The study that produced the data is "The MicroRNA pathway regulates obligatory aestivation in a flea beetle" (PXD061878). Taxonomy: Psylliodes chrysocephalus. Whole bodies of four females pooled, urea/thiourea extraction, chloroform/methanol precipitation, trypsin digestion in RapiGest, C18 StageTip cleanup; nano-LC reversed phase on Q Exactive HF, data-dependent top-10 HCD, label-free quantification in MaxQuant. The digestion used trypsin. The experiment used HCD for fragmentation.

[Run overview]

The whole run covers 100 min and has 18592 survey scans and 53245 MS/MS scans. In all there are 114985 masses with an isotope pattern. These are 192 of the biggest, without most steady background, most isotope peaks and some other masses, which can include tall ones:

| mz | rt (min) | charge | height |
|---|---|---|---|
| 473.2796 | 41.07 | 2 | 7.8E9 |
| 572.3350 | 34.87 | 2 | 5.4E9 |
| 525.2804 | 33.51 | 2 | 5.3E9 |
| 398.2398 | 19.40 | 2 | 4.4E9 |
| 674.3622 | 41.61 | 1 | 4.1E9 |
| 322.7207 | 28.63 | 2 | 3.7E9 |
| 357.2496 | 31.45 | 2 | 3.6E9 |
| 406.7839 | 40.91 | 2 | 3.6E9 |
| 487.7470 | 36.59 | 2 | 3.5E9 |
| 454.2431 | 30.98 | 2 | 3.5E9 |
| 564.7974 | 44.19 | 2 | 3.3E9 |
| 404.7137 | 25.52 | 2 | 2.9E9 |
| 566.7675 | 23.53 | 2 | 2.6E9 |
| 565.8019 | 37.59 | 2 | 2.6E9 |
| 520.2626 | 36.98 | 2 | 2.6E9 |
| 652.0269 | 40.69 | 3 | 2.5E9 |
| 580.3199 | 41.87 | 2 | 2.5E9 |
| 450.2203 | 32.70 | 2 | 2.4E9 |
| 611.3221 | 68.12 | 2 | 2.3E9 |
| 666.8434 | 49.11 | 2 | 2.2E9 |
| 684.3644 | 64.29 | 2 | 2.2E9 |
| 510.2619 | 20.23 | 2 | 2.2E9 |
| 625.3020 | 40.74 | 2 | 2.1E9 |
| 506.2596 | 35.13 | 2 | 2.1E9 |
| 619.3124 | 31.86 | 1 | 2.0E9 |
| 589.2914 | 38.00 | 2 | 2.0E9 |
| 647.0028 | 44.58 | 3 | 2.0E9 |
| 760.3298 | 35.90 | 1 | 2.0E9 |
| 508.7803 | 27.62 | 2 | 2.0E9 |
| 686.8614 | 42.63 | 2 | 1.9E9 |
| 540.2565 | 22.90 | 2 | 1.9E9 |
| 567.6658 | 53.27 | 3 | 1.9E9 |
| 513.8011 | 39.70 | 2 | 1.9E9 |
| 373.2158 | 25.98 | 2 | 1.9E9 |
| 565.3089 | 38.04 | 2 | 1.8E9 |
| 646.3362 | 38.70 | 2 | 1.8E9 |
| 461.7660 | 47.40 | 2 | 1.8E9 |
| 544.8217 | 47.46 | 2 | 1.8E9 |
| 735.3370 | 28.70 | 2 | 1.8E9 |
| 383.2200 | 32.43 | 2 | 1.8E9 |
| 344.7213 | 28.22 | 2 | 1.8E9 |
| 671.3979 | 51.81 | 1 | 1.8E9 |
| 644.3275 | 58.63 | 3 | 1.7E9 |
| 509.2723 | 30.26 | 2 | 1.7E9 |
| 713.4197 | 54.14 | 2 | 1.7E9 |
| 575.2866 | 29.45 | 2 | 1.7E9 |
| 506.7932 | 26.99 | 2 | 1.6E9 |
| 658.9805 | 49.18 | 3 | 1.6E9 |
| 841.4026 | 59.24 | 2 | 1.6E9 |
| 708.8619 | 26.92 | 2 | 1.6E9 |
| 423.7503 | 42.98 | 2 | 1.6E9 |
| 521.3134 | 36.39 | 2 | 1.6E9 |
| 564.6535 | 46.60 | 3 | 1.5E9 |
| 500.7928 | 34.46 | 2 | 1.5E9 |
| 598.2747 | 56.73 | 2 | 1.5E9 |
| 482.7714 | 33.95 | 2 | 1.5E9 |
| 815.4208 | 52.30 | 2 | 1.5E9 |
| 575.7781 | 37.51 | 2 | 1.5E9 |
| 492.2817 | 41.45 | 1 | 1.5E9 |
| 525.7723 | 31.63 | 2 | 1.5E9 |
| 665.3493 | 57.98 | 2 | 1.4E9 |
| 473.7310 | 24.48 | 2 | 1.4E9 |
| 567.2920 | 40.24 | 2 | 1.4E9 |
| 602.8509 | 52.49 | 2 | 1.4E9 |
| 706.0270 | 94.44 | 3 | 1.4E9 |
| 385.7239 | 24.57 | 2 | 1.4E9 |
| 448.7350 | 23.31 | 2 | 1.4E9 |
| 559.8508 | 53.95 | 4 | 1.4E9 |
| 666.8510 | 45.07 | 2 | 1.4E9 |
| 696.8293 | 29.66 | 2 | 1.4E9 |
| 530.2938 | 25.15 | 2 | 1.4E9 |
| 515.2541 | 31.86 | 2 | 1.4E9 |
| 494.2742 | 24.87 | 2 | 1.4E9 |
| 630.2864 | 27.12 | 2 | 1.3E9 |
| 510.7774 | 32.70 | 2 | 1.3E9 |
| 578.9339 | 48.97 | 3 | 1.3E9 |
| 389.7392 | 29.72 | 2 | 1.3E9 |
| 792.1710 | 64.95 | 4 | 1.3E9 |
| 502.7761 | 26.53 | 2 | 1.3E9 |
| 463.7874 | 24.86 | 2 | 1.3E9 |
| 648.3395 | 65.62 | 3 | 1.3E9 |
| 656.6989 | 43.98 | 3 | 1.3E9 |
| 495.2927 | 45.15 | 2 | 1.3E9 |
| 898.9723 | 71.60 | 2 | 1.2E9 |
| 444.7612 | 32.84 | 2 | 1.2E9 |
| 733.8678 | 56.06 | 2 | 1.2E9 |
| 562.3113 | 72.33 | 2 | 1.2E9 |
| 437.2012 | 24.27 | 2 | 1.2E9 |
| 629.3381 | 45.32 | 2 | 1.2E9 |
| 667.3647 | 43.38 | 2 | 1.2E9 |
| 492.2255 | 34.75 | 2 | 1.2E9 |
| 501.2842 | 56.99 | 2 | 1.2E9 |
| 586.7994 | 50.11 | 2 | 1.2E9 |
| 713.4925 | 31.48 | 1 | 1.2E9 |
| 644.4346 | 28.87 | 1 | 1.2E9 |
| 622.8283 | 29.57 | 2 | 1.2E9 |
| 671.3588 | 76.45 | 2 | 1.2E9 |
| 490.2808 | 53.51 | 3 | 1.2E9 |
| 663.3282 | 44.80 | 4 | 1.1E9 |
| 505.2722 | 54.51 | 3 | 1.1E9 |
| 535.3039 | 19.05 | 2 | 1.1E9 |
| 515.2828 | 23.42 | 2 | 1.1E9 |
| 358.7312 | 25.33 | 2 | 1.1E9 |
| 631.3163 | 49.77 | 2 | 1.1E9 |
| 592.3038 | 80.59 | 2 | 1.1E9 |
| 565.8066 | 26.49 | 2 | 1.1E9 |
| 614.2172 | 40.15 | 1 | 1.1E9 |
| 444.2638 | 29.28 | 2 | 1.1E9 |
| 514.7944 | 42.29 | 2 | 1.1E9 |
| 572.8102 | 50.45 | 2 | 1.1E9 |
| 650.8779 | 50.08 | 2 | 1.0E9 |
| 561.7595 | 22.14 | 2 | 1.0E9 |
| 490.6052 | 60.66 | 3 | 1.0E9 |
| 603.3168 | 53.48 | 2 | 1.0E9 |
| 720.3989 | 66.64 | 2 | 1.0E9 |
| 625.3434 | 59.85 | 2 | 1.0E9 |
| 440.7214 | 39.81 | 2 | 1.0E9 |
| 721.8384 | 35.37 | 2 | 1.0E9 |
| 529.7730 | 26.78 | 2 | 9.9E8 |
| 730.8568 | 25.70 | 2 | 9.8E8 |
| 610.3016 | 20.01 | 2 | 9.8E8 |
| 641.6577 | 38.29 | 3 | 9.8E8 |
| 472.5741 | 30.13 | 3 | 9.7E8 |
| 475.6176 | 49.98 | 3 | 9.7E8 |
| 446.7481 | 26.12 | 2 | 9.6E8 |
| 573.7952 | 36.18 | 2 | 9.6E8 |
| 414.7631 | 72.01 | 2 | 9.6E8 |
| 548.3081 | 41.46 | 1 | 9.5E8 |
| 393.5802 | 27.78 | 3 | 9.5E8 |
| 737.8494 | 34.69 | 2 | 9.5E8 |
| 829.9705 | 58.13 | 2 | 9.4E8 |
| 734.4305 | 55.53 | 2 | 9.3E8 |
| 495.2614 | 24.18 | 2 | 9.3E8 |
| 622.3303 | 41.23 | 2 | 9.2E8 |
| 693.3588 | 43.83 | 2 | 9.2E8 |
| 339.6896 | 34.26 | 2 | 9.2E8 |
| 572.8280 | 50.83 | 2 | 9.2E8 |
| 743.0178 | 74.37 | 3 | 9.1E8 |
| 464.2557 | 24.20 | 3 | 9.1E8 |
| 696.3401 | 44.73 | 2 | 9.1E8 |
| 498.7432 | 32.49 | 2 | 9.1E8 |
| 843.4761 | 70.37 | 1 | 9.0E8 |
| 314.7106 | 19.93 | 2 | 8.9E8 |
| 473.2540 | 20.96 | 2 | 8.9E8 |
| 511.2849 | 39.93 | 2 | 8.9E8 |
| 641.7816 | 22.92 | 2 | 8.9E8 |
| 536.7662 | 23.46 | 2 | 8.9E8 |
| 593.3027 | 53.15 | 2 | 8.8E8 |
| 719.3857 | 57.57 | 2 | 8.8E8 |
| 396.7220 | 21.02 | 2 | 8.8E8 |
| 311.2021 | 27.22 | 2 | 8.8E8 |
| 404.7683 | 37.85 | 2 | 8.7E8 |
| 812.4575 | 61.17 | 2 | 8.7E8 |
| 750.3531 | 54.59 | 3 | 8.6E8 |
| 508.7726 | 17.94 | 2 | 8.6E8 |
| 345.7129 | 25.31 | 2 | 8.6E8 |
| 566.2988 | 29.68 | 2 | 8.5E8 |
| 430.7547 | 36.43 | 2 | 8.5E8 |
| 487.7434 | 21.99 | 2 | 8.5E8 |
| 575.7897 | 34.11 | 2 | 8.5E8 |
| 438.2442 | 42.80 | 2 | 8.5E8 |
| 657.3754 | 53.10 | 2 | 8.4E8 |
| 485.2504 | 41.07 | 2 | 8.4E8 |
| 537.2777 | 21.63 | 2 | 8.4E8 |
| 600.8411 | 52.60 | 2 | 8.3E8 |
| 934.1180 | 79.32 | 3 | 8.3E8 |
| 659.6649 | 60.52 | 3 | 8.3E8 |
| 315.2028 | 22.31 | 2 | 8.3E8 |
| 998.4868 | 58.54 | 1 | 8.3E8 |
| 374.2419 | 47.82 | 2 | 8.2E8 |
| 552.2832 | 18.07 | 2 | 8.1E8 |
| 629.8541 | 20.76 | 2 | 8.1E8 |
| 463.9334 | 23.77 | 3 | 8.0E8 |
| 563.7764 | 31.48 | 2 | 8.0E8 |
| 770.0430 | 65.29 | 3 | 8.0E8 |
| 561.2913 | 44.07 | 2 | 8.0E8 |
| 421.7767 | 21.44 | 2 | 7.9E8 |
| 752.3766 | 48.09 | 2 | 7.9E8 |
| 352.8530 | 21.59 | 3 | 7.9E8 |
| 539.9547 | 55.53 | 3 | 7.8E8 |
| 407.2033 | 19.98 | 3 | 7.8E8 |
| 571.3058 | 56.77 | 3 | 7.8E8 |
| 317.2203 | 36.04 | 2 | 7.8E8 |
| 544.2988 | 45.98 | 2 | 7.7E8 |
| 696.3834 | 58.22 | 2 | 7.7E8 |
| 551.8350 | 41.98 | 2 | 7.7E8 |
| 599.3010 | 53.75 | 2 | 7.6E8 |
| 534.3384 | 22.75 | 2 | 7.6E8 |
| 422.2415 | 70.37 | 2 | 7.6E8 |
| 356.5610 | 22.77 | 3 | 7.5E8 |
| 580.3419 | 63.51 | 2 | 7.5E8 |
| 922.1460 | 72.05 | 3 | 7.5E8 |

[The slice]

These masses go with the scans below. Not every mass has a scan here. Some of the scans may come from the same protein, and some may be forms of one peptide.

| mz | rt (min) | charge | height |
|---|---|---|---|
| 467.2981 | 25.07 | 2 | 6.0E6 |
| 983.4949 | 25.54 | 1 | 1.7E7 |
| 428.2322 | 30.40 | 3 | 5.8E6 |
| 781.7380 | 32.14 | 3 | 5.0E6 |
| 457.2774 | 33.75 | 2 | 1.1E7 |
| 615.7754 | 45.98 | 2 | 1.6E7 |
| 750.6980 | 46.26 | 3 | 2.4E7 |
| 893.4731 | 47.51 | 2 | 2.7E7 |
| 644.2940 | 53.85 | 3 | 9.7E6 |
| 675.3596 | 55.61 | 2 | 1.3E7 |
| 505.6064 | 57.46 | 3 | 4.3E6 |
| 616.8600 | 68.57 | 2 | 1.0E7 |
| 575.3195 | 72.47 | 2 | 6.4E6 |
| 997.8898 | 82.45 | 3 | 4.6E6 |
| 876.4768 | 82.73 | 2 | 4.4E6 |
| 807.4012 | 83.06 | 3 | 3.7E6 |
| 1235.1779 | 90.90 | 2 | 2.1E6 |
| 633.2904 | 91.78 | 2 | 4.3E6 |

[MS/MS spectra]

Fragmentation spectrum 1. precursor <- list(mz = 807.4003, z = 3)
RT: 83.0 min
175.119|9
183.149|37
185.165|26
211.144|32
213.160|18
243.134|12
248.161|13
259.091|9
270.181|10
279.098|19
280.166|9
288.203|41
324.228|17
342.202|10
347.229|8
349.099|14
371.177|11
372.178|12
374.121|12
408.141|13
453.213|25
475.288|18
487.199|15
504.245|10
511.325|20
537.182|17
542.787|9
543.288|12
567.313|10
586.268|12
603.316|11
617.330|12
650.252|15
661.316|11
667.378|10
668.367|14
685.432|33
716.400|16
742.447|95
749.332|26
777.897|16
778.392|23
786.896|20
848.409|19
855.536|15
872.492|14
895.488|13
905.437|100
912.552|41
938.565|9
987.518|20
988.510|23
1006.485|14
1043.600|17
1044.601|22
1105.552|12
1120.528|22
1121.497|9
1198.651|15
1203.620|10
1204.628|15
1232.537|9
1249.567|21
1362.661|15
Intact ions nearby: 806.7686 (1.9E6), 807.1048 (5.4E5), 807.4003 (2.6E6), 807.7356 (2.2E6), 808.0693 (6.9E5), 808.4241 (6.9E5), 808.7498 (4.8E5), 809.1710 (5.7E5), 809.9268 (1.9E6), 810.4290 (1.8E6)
Interpreted peaks: [(175.119, "y1"), (288.203, "y2"), (661.316, "y5"), (905.437, "y7"), (1006.485, "y8"), (1120.528, "y9"), (1249.567, "y10"), (1362.661, "y11"), (786.896, "y13++"), (279.098, "b2"), (408.141, "b3"), (537.182, "b4"), (749.332, "b6"), (848.409, "b7"), (1232.537, "y10-NH3"), (777.897, "y13-H2O++"), (778.392, "y13-NH3++"), (324.228, "int PII"), (342.202, "int ELV"), (372.178, "int EEL"), (374.121, "int DEE"), (567.313, "int PIIEN"), (668.367, "int PIIENT")]
Interpretation: YDEELVVPIIENTPFEEDLR (prob. 99%)
Protein: Probable methylthioribulose-1-phosphate dehydratase (PSYICH_LOCUS96, A0A9P0CI87)

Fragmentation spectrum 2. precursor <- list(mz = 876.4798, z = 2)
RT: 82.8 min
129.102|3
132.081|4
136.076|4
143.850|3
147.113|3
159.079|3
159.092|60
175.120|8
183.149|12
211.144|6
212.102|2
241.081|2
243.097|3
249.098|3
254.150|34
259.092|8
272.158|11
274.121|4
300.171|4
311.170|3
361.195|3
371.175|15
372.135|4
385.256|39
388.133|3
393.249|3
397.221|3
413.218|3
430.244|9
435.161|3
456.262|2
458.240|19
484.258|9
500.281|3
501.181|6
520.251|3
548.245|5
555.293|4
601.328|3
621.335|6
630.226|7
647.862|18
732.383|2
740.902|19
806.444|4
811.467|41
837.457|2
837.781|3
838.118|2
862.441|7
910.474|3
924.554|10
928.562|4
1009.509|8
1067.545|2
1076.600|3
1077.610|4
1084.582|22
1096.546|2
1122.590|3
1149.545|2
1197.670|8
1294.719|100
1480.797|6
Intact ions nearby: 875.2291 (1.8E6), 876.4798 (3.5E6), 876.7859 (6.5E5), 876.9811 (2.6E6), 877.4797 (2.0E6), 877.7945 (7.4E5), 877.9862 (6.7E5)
Interpreted peaks: [(175.120, "y1"), (385.256, "y3"), (500.281, "y4"), (601.328, "y5"), (811.467, "y7"), (924.554, "y8"), (1084.582, "y9"), (1197.670, "y10"), (1294.719, "y11"), (647.862, "y11++"), (1480.797, "y12"), (740.902, "y12++"), (159.079, "b2"), (272.158, "b3"), (458.240, "b4"), (555.293, "b5"), (732.383, "y12-NH3++"), (254.150, "b3-H2O"), (430.244, "a4"), (183.149, "int PI-CO"), (211.144, "int PI"), (274.121, "int IC(+57.02)"), (300.171, "int IW"), (371.175, "int PIC(+57.02)"), (397.221, "int IWP"), (484.258, "int SIWP"), (159.092, "imm. W")]
Interpretation: ASIWPIC(+57.02)LPLTDPLR (prob. 99%)
Protein: CLIP domain-containing serine protease (PSYICH_LOCUS4669, A0A9P0G5X7)

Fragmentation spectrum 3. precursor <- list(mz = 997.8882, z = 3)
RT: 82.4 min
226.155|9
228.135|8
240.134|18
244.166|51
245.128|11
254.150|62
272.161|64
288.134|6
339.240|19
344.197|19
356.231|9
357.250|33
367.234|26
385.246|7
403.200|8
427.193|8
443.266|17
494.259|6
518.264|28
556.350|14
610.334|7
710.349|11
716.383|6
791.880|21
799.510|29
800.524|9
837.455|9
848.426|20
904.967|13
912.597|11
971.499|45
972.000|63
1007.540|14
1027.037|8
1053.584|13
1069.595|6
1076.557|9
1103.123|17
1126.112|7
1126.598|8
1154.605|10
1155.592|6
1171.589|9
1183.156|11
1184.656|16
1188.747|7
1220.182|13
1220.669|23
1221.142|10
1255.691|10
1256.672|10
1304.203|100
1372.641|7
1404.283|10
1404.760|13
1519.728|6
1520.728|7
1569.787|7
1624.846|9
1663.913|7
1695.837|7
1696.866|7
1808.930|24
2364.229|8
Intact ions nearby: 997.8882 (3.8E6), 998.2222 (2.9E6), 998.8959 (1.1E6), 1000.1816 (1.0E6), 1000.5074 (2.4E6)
Interpreted peaks: [(244.166, "y2"), (357.250, "y3"), (799.510, "y7"), (912.597, "y8"), (1188.747, "y10"), (1053.584, "y18++"), (1103.123, "y19++"), (1184.656, "y20++"), (1220.182, "y21++"), (1255.691, "y22++"), (1304.203, "y23++"), (1404.283, "y25++"), (272.161, "b3"), (385.246, "b4"), (226.155, "y2-H2O"), (339.240, "y3-H2O"), (254.150, "b3-H2O"), (367.234, "b4-H2O"), (240.134, "int PAA"), (245.128, "int PF"), (344.197, "int PFV"), (403.200, "int PAAY"), (443.266, "int PFVV"), (556.350, "int PFVVL")]
Interpretation: LASLPAAYVSERPFATEYILPFVVLPK (prob. 99%)
Protein: Staphylococcal nuclease domain-containing protein 1 (PSYICH_LOCUS7864, A0A9P0CYG5)

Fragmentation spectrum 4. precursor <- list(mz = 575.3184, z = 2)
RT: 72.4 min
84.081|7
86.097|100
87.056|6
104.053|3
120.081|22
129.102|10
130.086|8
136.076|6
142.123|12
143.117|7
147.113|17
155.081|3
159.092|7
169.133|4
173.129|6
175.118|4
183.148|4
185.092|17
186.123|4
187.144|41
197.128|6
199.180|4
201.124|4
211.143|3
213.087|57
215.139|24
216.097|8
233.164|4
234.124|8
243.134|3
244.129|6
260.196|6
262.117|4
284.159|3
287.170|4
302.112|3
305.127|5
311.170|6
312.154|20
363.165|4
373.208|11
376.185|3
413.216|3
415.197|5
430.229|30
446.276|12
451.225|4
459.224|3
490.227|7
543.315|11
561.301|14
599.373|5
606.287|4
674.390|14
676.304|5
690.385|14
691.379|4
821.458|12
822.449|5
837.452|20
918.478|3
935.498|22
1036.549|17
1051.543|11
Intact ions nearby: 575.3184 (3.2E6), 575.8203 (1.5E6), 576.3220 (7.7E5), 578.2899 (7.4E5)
Interpreted peaks: [(147.113, "y1"), (260.196, "y2"), (446.276, "y3"), (561.301, "y4"), (674.390, "y5"), (821.458, "y6"), (935.498, "y7"), (1036.549, "y8"), (215.139, "b2"), (129.102, "y1-H2O"), (130.086, "y1-NH3"), (918.478, "y7-NH3"), (197.128, "b2-H2O"), (311.170, "b3-H2O"), (312.154, "b3-NH3"), (459.224, "b4-NH3"), (187.144, "a2"), (216.097, "int TN"), (234.124, "int NF-CO"), (262.117, "int NF"), (302.112, "int DW"), (363.165, "int TNF"), (376.185, "int FLD"), (415.197, "int LDW"), (490.227, "int NFLD"), (84.081, "imm. K-NH3"), (86.097, "imm. L/I"), (87.056, "imm. N"), (120.081, "imm. F"), (159.092, "imm. W")]
Interpretation: ITNFLDWIK (prob. 99%)
Protein: CLIP domain-containing serine protease (PSYICH_LOCUS4669, A0A9P0G5X7)

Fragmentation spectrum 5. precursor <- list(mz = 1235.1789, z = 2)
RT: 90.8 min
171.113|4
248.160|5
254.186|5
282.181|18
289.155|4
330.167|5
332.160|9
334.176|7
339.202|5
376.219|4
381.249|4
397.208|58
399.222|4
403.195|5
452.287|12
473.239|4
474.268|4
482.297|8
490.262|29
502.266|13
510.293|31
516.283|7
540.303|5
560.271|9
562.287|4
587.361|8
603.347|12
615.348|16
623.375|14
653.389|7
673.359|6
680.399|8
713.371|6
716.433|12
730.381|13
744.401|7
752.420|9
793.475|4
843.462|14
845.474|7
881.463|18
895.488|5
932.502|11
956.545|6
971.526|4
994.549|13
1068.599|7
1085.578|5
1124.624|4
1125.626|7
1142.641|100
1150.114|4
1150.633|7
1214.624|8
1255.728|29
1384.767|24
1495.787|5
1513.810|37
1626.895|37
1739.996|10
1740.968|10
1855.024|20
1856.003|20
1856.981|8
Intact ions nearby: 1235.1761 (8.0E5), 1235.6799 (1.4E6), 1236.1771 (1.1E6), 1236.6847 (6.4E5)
Interpreted peaks: -
Interpretation: no reliable match

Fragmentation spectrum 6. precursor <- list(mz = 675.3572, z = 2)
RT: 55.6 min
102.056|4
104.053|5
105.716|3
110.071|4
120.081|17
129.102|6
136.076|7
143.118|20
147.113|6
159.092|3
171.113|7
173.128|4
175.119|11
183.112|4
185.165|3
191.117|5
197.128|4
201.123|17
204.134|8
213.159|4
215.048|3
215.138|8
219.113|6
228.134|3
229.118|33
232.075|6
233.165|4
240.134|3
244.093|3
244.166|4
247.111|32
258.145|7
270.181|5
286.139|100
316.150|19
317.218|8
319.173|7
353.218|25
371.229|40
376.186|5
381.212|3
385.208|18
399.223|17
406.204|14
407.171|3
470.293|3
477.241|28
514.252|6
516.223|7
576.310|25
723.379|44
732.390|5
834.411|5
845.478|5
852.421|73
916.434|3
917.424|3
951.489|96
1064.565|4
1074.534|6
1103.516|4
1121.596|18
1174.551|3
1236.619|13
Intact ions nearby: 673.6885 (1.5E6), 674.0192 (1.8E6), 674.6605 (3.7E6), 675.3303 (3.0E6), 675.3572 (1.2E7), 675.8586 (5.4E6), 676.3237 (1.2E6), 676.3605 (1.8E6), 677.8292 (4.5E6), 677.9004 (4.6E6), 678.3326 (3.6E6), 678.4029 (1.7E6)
Interpreted peaks: [(175.119, "y1"), (319.173, "y3"), (406.204, "y4"), (477.241, "y5"), (576.310, "y6"), (723.379, "y7"), (852.421, "y8"), (951.489, "y9"), (1064.565, "y10"), (1121.596, "y11"), (1236.619, "y12"), (229.118, "b2"), (286.139, "b3"), (399.223, "b4"), (834.411, "y8-H2O"), (381.212, "b4-H2O"), (201.123, "a2"), (258.145, "a3"), (371.229, "a4"), (143.118, "int GI-CO"), (171.113, "int GI"), (185.165, "int IV-CO"), (213.159, "int IV"), (270.181, "int GIV"), (376.186, "int VEF"), (385.208, "int DGIV"), (102.056, "imm. E"), (120.081, "imm. F")]
Interpretation: IDGIVEFVASGSR (prob. 99%)
Protein: Staphylococcal nuclease domain-containing protein 1 (PSYICH_LOCUS7864, A0A9P0CYG5)

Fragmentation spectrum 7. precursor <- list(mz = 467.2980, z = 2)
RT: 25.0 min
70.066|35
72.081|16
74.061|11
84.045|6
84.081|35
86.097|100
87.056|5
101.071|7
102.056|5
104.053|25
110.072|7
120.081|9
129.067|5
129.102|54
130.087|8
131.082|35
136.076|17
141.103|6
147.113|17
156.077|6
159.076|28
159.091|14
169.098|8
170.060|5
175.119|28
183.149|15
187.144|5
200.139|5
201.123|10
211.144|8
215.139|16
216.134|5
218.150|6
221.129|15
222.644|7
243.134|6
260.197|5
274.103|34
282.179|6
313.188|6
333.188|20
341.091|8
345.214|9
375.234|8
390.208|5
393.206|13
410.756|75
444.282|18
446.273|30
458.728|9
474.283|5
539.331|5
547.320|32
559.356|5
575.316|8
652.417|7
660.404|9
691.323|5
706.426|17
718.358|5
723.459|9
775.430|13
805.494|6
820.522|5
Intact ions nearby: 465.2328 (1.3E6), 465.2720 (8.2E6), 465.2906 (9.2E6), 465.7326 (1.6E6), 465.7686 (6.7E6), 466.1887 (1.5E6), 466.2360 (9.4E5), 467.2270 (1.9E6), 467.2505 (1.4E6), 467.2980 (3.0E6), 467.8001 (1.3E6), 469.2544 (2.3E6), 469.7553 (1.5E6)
Interpreted peaks: [(175.119, "y1"), (446.273, "y4"), (706.426, "y6"), (805.494, "y7"), (375.234, "b3"), (559.356, "b5"), (211.144, "b2-NH3"), (72.081, "imm. V"), (84.081, "imm. K-NH3"), (86.097, "imm. L/I"), (120.081, "imm. F")]
Interpretation: KVFLASIR (prob. 95%)
Protein: Staphylococcal nuclease domain-containing protein 1 (PSYICH_LOCUS7864, A0A9P0CYG5)

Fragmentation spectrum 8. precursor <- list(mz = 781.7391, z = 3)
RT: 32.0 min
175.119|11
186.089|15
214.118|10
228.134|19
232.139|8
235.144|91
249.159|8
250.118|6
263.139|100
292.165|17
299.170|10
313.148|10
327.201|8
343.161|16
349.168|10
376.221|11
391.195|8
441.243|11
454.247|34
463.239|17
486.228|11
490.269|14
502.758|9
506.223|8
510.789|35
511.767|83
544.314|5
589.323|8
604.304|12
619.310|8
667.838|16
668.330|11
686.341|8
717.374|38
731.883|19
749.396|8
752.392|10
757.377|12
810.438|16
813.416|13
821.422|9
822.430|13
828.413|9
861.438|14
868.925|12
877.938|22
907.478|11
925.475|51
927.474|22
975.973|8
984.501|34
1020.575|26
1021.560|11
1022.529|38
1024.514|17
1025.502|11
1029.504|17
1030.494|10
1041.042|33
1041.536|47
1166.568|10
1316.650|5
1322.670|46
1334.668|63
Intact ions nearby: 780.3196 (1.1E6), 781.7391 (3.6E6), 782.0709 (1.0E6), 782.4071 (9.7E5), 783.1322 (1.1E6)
Interpreted peaks: [(349.168, "y3"), (486.228, "y4"), (686.341, "y6"), (757.377, "y7"), (828.413, "y8"), (925.475, "y9"), (463.239, "y9++"), (1022.529, "y10"), (511.767, "y10++"), (1166.568, "y12"), (619.310, "y13++"), (1334.668, "y14"), (667.838, "y14++"), (731.883, "y15++"), (813.416, "y16++"), (877.938, "y17++"), (927.474, "y18++"), (984.501, "y19++"), (1041.042, "y20++"), (263.139, "b2"), (376.221, "b3"), (490.269, "b4"), (589.323, "b10++"), (1041.536, "b20++"), (668.330, "y6-H2O"), (907.478, "y9-H2O"), (502.758, "y10-H2O++"), (1316.650, "y14-H2O"), (868.925, "y17-H2O++"), (975.973, "y19-NH3++"), (749.396, "b14-H2O++"), (235.144, "a2"), (214.118, "int NV"), (228.134, "int LN"), (292.165, "int YK"), (313.148, "int PAGS"), (327.201, "int LNV"), (343.161, "int NVE"), (391.195, "int YLN"), (506.223, "int NVEY")]
Interpretation: VYLNVEYKPAGSPPAASLHSDK (prob. 99%)
Protein: Staphylococcal nuclease domain-containing protein 1 (PSYICH_LOCUS7864, A0A9P0CYG5)

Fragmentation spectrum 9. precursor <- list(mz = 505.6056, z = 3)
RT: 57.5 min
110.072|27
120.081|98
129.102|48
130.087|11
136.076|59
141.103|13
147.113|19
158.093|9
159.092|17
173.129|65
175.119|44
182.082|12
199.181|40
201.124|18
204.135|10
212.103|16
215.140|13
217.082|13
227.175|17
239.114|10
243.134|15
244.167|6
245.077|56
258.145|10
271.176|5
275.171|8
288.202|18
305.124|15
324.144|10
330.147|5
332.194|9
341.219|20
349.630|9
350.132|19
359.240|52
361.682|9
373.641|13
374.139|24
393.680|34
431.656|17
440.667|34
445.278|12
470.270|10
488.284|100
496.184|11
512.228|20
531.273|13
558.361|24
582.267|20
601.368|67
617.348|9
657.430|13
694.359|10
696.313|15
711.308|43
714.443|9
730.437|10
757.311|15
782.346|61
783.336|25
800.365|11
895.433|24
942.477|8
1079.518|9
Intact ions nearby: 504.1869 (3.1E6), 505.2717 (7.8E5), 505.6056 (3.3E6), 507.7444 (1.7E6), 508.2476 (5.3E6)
Interpreted peaks: [(147.113, "y1"), (275.171, "y2"), (244.167, "y4++"), (601.368, "y5"), (714.443, "y6"), (800.365, "b7"), (129.102, "y1-H2O"), (130.087, "y1-NH3"), (258.145, "y2-NH3"), (782.346, "b7-H2O"), (783.336, "b7-NH3"), (895.433, "b8-H2O")]
Interpretation: ENEKNGQLNVLQK at M+1 (prob. 90%)
Protein: E3 SUMO-protein ligase NSE2 (PSYICH_LOCUS12334, A0A9P0D986)

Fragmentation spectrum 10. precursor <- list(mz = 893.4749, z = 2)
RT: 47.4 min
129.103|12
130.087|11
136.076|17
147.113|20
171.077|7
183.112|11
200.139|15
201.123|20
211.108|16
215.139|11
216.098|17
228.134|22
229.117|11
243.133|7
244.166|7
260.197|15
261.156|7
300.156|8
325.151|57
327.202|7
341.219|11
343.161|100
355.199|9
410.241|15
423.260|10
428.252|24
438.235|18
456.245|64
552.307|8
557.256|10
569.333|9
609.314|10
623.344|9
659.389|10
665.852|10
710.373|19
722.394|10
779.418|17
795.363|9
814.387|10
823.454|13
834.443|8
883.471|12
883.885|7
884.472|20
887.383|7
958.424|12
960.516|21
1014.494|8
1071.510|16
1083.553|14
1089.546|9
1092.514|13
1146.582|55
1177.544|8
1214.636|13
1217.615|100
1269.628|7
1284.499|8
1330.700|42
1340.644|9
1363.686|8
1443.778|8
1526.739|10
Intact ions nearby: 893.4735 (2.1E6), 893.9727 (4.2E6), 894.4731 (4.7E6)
Interpreted peaks: -
Interpretation: no peptide assigned

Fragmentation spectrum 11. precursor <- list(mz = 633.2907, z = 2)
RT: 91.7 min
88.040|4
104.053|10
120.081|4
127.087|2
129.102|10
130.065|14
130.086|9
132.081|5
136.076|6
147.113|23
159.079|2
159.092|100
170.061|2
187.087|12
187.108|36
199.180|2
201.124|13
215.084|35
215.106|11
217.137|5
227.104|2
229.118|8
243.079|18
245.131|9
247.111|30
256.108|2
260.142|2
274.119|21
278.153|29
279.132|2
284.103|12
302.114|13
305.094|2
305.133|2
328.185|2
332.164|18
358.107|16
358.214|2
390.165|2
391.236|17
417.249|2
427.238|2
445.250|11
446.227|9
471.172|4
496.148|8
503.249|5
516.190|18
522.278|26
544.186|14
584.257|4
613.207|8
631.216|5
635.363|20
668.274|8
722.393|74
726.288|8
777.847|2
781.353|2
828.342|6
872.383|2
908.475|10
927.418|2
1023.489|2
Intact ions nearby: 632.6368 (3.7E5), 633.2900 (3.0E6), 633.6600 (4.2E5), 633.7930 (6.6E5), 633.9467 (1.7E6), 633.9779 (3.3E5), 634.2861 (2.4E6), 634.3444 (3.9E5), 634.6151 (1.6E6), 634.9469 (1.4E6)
Interpreted peaks: [(147.113, "y1"), (278.153, "y2"), (391.236, "y3"), (522.278, "y4"), (635.363, "y5"), (722.393, "y6"), (908.475, "y7"), (243.079, "b2"), (358.107, "b3"), (544.186, "b4"), (631.216, "b5"), (129.102, "y1-H2O"), (130.086, "y1-NH3"), (260.142, "y2-H2O"), (446.227, "y7-NH3++"), (503.249, "y8-H2O++"), (613.207, "b5-H2O"), (726.288, "b6-H2O"), (215.084, "a2"), (516.190, "a4"), (201.124, "int SI"), (217.137, "int IM-CO"), (245.131, "int IM"), (256.108, "int WS-H2O"), (274.119, "int WS"), (302.114, "int DW"), (332.164, "int SIM"), (358.214, "int IML"), (445.250, "int SIML"), (88.040, "imm. D"), (104.053, "imm. M"), (159.092, "imm. W")]
Interpretation: C(+39.99)VDWSIMLMK (prob. 75%); else anything else (prob. 25%)
Protein: Staphylococcal nuclease domain-containing protein 1 (PSYICH_LOCUS7864, A0A9P0CYG5), if the peptide is right

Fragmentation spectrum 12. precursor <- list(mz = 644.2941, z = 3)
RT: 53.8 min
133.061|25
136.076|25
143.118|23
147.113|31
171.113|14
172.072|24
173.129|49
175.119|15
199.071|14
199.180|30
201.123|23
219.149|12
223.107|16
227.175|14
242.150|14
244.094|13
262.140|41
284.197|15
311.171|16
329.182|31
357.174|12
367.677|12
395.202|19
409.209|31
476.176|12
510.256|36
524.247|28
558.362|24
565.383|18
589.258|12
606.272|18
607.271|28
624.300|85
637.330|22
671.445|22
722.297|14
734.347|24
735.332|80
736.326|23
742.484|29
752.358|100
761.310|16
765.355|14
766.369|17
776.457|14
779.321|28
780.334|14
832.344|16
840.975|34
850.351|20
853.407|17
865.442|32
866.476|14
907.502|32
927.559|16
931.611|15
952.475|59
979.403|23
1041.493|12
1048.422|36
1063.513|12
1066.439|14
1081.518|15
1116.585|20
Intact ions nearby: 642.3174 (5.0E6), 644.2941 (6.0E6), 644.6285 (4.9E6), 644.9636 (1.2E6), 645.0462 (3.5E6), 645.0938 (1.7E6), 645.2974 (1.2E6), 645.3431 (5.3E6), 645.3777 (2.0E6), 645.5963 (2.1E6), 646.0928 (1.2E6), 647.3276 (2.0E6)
Interpreted peaks: -
Interpretation: no reliable match

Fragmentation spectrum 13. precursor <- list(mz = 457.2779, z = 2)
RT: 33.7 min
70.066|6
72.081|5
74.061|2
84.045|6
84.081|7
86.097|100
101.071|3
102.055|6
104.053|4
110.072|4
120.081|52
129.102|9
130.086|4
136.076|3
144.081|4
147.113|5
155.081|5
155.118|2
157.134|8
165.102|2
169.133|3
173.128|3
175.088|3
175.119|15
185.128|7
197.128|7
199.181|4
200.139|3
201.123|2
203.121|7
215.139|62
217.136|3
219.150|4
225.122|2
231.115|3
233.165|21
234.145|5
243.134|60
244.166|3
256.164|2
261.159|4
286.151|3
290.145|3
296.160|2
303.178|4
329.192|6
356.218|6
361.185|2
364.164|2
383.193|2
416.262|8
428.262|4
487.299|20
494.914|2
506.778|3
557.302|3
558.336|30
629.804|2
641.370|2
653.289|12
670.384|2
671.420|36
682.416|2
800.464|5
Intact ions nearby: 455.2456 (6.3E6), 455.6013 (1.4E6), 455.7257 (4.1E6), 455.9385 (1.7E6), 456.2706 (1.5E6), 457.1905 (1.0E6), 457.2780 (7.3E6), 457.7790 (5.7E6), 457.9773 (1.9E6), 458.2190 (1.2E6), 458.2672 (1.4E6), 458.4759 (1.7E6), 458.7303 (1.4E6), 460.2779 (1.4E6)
Interpreted peaks: [(175.119, "y1"), (303.178, "y2"), (416.262, "y3"), (487.299, "y4"), (558.336, "y5"), (671.420, "y6"), (800.464, "y7"), (243.134, "b2"), (356.218, "b3"), (286.151, "y2-NH3"), (225.122, "b2-H2O"), (215.139, "a2"), (157.134, "int LA-CO"), (185.128, "int LA"), (256.164, "int LAA"), (84.045, "imm. E-H2O"), (86.097, "imm. L/I"), (101.071, "imm. Q"), (102.055, "imm. E")]
Interpretation: LELAALQR (prob. 99%)
Protein: Staphylococcal nuclease domain-containing protein 1 (PSYICH_LOCUS7864, A0A9P0CYG5)

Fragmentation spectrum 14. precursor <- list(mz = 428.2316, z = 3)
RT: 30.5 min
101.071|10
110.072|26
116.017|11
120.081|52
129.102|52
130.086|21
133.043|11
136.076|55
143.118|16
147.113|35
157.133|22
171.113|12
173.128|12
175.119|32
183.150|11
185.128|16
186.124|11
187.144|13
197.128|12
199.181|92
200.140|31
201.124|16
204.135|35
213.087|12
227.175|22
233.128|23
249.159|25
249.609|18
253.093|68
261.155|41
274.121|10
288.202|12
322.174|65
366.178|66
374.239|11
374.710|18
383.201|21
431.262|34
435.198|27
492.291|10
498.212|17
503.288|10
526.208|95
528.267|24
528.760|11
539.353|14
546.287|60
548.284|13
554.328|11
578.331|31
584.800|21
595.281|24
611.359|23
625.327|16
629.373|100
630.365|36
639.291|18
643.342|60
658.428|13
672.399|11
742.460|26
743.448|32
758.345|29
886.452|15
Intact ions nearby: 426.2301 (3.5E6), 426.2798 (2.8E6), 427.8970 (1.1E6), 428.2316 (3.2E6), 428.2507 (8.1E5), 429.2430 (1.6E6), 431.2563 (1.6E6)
Interpreted peaks: -
Interpretation: unidentified

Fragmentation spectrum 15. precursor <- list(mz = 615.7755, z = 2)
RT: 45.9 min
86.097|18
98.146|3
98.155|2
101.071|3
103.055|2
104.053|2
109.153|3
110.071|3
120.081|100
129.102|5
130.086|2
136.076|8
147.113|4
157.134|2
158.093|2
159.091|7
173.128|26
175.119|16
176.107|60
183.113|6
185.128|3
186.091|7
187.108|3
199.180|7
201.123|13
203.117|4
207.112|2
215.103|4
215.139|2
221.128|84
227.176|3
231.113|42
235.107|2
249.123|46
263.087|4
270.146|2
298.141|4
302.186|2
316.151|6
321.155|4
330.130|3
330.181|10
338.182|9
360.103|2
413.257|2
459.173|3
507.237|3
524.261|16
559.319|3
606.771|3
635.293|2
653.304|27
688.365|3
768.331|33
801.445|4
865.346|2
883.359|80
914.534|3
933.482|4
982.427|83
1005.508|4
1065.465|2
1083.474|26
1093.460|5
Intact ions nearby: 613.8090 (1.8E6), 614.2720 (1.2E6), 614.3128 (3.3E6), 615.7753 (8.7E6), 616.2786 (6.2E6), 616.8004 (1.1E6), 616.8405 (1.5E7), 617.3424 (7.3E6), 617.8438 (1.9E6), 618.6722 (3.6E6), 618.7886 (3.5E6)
Interpreted peaks: [(175.119, "y1"), (338.182, "y2"), (524.261, "y3"), (653.304, "y4"), (768.331, "y5"), (883.359, "y6"), (982.427, "y7"), (1083.474, "y8"), (249.123, "b2"), (158.093, "y1-NH3"), (321.155, "y2-NH3"), (507.237, "y3-NH3"), (635.293, "y4-H2O"), (865.346, "y6-H2O"), (1065.465, "y8-H2O"), (231.113, "b2-H2O"), (330.181, "b3-H2O"), (221.128, "a2"), (606.771, "prec-H2O++"), (173.128, "int TV-CO"), (183.113, "int TV-H2O"), (187.108, "int VD-CO"), (201.123, "int TV"), (215.103, "int VD"), (298.141, "int TVD-H2O"), (316.151, "int TVD"), (330.130, "int VDD"), (360.103, "int DDE"), (459.173, "int VDDE"), (120.081, "imm. F"), (136.076, "imm. Y"), (159.091, "imm. W")]
Interpretation: FTVDDEWYR (prob. 99%)
Protein: Staphylococcal nuclease domain-containing protein 1 (PSYICH_LOCUS7864, A0A9P0CYG5)

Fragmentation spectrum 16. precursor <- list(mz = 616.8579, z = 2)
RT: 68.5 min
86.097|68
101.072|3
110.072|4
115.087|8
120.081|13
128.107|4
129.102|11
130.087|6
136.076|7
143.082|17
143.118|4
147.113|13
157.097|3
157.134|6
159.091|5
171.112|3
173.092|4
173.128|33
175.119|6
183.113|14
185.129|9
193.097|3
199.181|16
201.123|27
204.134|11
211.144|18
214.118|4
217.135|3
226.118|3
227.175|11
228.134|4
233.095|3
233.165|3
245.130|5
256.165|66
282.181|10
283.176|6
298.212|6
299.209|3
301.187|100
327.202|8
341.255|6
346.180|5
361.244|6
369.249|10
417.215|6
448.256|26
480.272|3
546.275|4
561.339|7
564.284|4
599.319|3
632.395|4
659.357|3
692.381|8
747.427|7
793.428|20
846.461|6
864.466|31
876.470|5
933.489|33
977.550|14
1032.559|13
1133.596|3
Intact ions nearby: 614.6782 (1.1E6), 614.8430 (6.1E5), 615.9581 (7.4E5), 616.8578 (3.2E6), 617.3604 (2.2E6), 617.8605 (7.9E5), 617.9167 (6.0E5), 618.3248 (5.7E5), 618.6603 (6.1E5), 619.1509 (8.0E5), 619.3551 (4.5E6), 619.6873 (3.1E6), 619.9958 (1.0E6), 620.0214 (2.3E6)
Interpreted peaks: [(147.113, "y1"), (204.134, "y2"), (301.187, "y3"), (448.256, "y4"), (561.339, "y5"), (692.381, "y6"), (793.428, "y7"), (864.466, "y8"), (977.550, "y9"), (143.082, "b2"), (256.165, "b3"), (369.249, "b4"), (129.102, "y1-H2O"), (130.087, "y1-NH3"), (283.176, "y3-H2O"), (846.461, "y8-H2O"), (480.272, "y9-H2O++"), (115.087, "a2"), (341.255, "a4"), (157.134, "int AL-CO"), (173.092, "int AT"), (185.129, "int AL"), (199.181, "int LL-CO"), (227.175, "int LL"), (233.095, "int TM"), (245.130, "int ML"), (298.212, "int ALL"), (346.180, "int TML"), (417.215, "int LATM"), (86.097, "imm. L/I"), (120.081, "imm. F")]
Interpretation: AALLATMLFPGK (prob. 99%)
Protein: Probable methylthioribulose-1-phosphate dehydratase (PSYICH_LOCUS96, A0A9P0CI87)

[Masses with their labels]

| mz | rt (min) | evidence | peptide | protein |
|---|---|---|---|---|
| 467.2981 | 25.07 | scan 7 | KVFLASIR | Staphylococcal nuclease domain-containing protein 1 (A0A9P0CYG5) |
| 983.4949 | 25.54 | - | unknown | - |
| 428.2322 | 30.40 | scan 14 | unknown | - |
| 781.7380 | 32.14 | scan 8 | VYLNVEYKPAGSPPAASLHSDK | Staphylococcal nuclease domain-containing protein 1 (A0A9P0CYG5) |
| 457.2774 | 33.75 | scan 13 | LELAALQR | Staphylococcal nuclease domain-containing protein 1 (A0A9P0CYG5) |
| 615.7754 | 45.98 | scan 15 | FTVDDEWYR | Staphylococcal nuclease domain-containing protein 1 (A0A9P0CYG5) |
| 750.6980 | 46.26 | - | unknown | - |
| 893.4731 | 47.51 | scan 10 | unknown | - |
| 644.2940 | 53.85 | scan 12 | unknown | - |
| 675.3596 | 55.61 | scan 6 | IDGIVEFVASGSR | Staphylococcal nuclease domain-containing protein 1 (A0A9P0CYG5) |
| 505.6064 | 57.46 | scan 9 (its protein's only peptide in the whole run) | ENEKNGQLNVLQK at M+1 | E3 SUMO-protein ligase NSE2 (A0A9P0D986) (rests on one peptide) |
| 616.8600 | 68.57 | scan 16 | AALLATMLFPGK | Probable methylthioribulose-1-phosphate dehydratase (A0A9P0CI87) |
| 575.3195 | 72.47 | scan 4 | ITNFLDWIK | CLIP domain-containing serine protease (A0A9P0G5X7) |
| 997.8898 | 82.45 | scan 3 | LASLPAAYVSERPFATEYILPFVVLPK | Staphylococcal nuclease domain-containing protein 1 (A0A9P0CYG5) |
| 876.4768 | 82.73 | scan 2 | ASIWPIC(+57.02)LPLTDPLR | CLIP domain-containing serine protease (A0A9P0G5X7) |
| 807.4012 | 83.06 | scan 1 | YDEELVVPIIENTPFEEDLR | Probable methylthioribulose-1-phosphate dehydratase (A0A9P0CI87) |
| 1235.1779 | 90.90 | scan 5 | unknown | - |
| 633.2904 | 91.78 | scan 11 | C(+39.99)VDWSIMLMK (uncertain) | Staphylococcal nuclease domain-containing protein 1 (A0A9P0CYG5), if the peptide is right |

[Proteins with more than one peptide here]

- Scans 1 and 16: 2 peptides of Probable methylthioribulose-1-phosphate dehydratase (PSYICH_LOCUS96, A0A9P0CI87). These scans cover residues 109-120 and 144-163 of its 235 residues.
- Scans 2 and 4: 2 peptides of CLIP domain-containing serine protease (PSYICH_LOCUS4669, A0A9P0G5X7). These scans cover residues 232-246 and 357-365 of its 369 residues.
- Scans 3, 6, 7, 8, 13 and 15: 6 peptides of Staphylococcal nuclease domain-containing protein 1 (PSYICH_LOCUS7864, A0A9P0CYG5). These scans cover residues 359-366, 506-513, 517-529, 729-737, 766-792 and 813-834 of its 899 residues. Scan 11 may belong here too.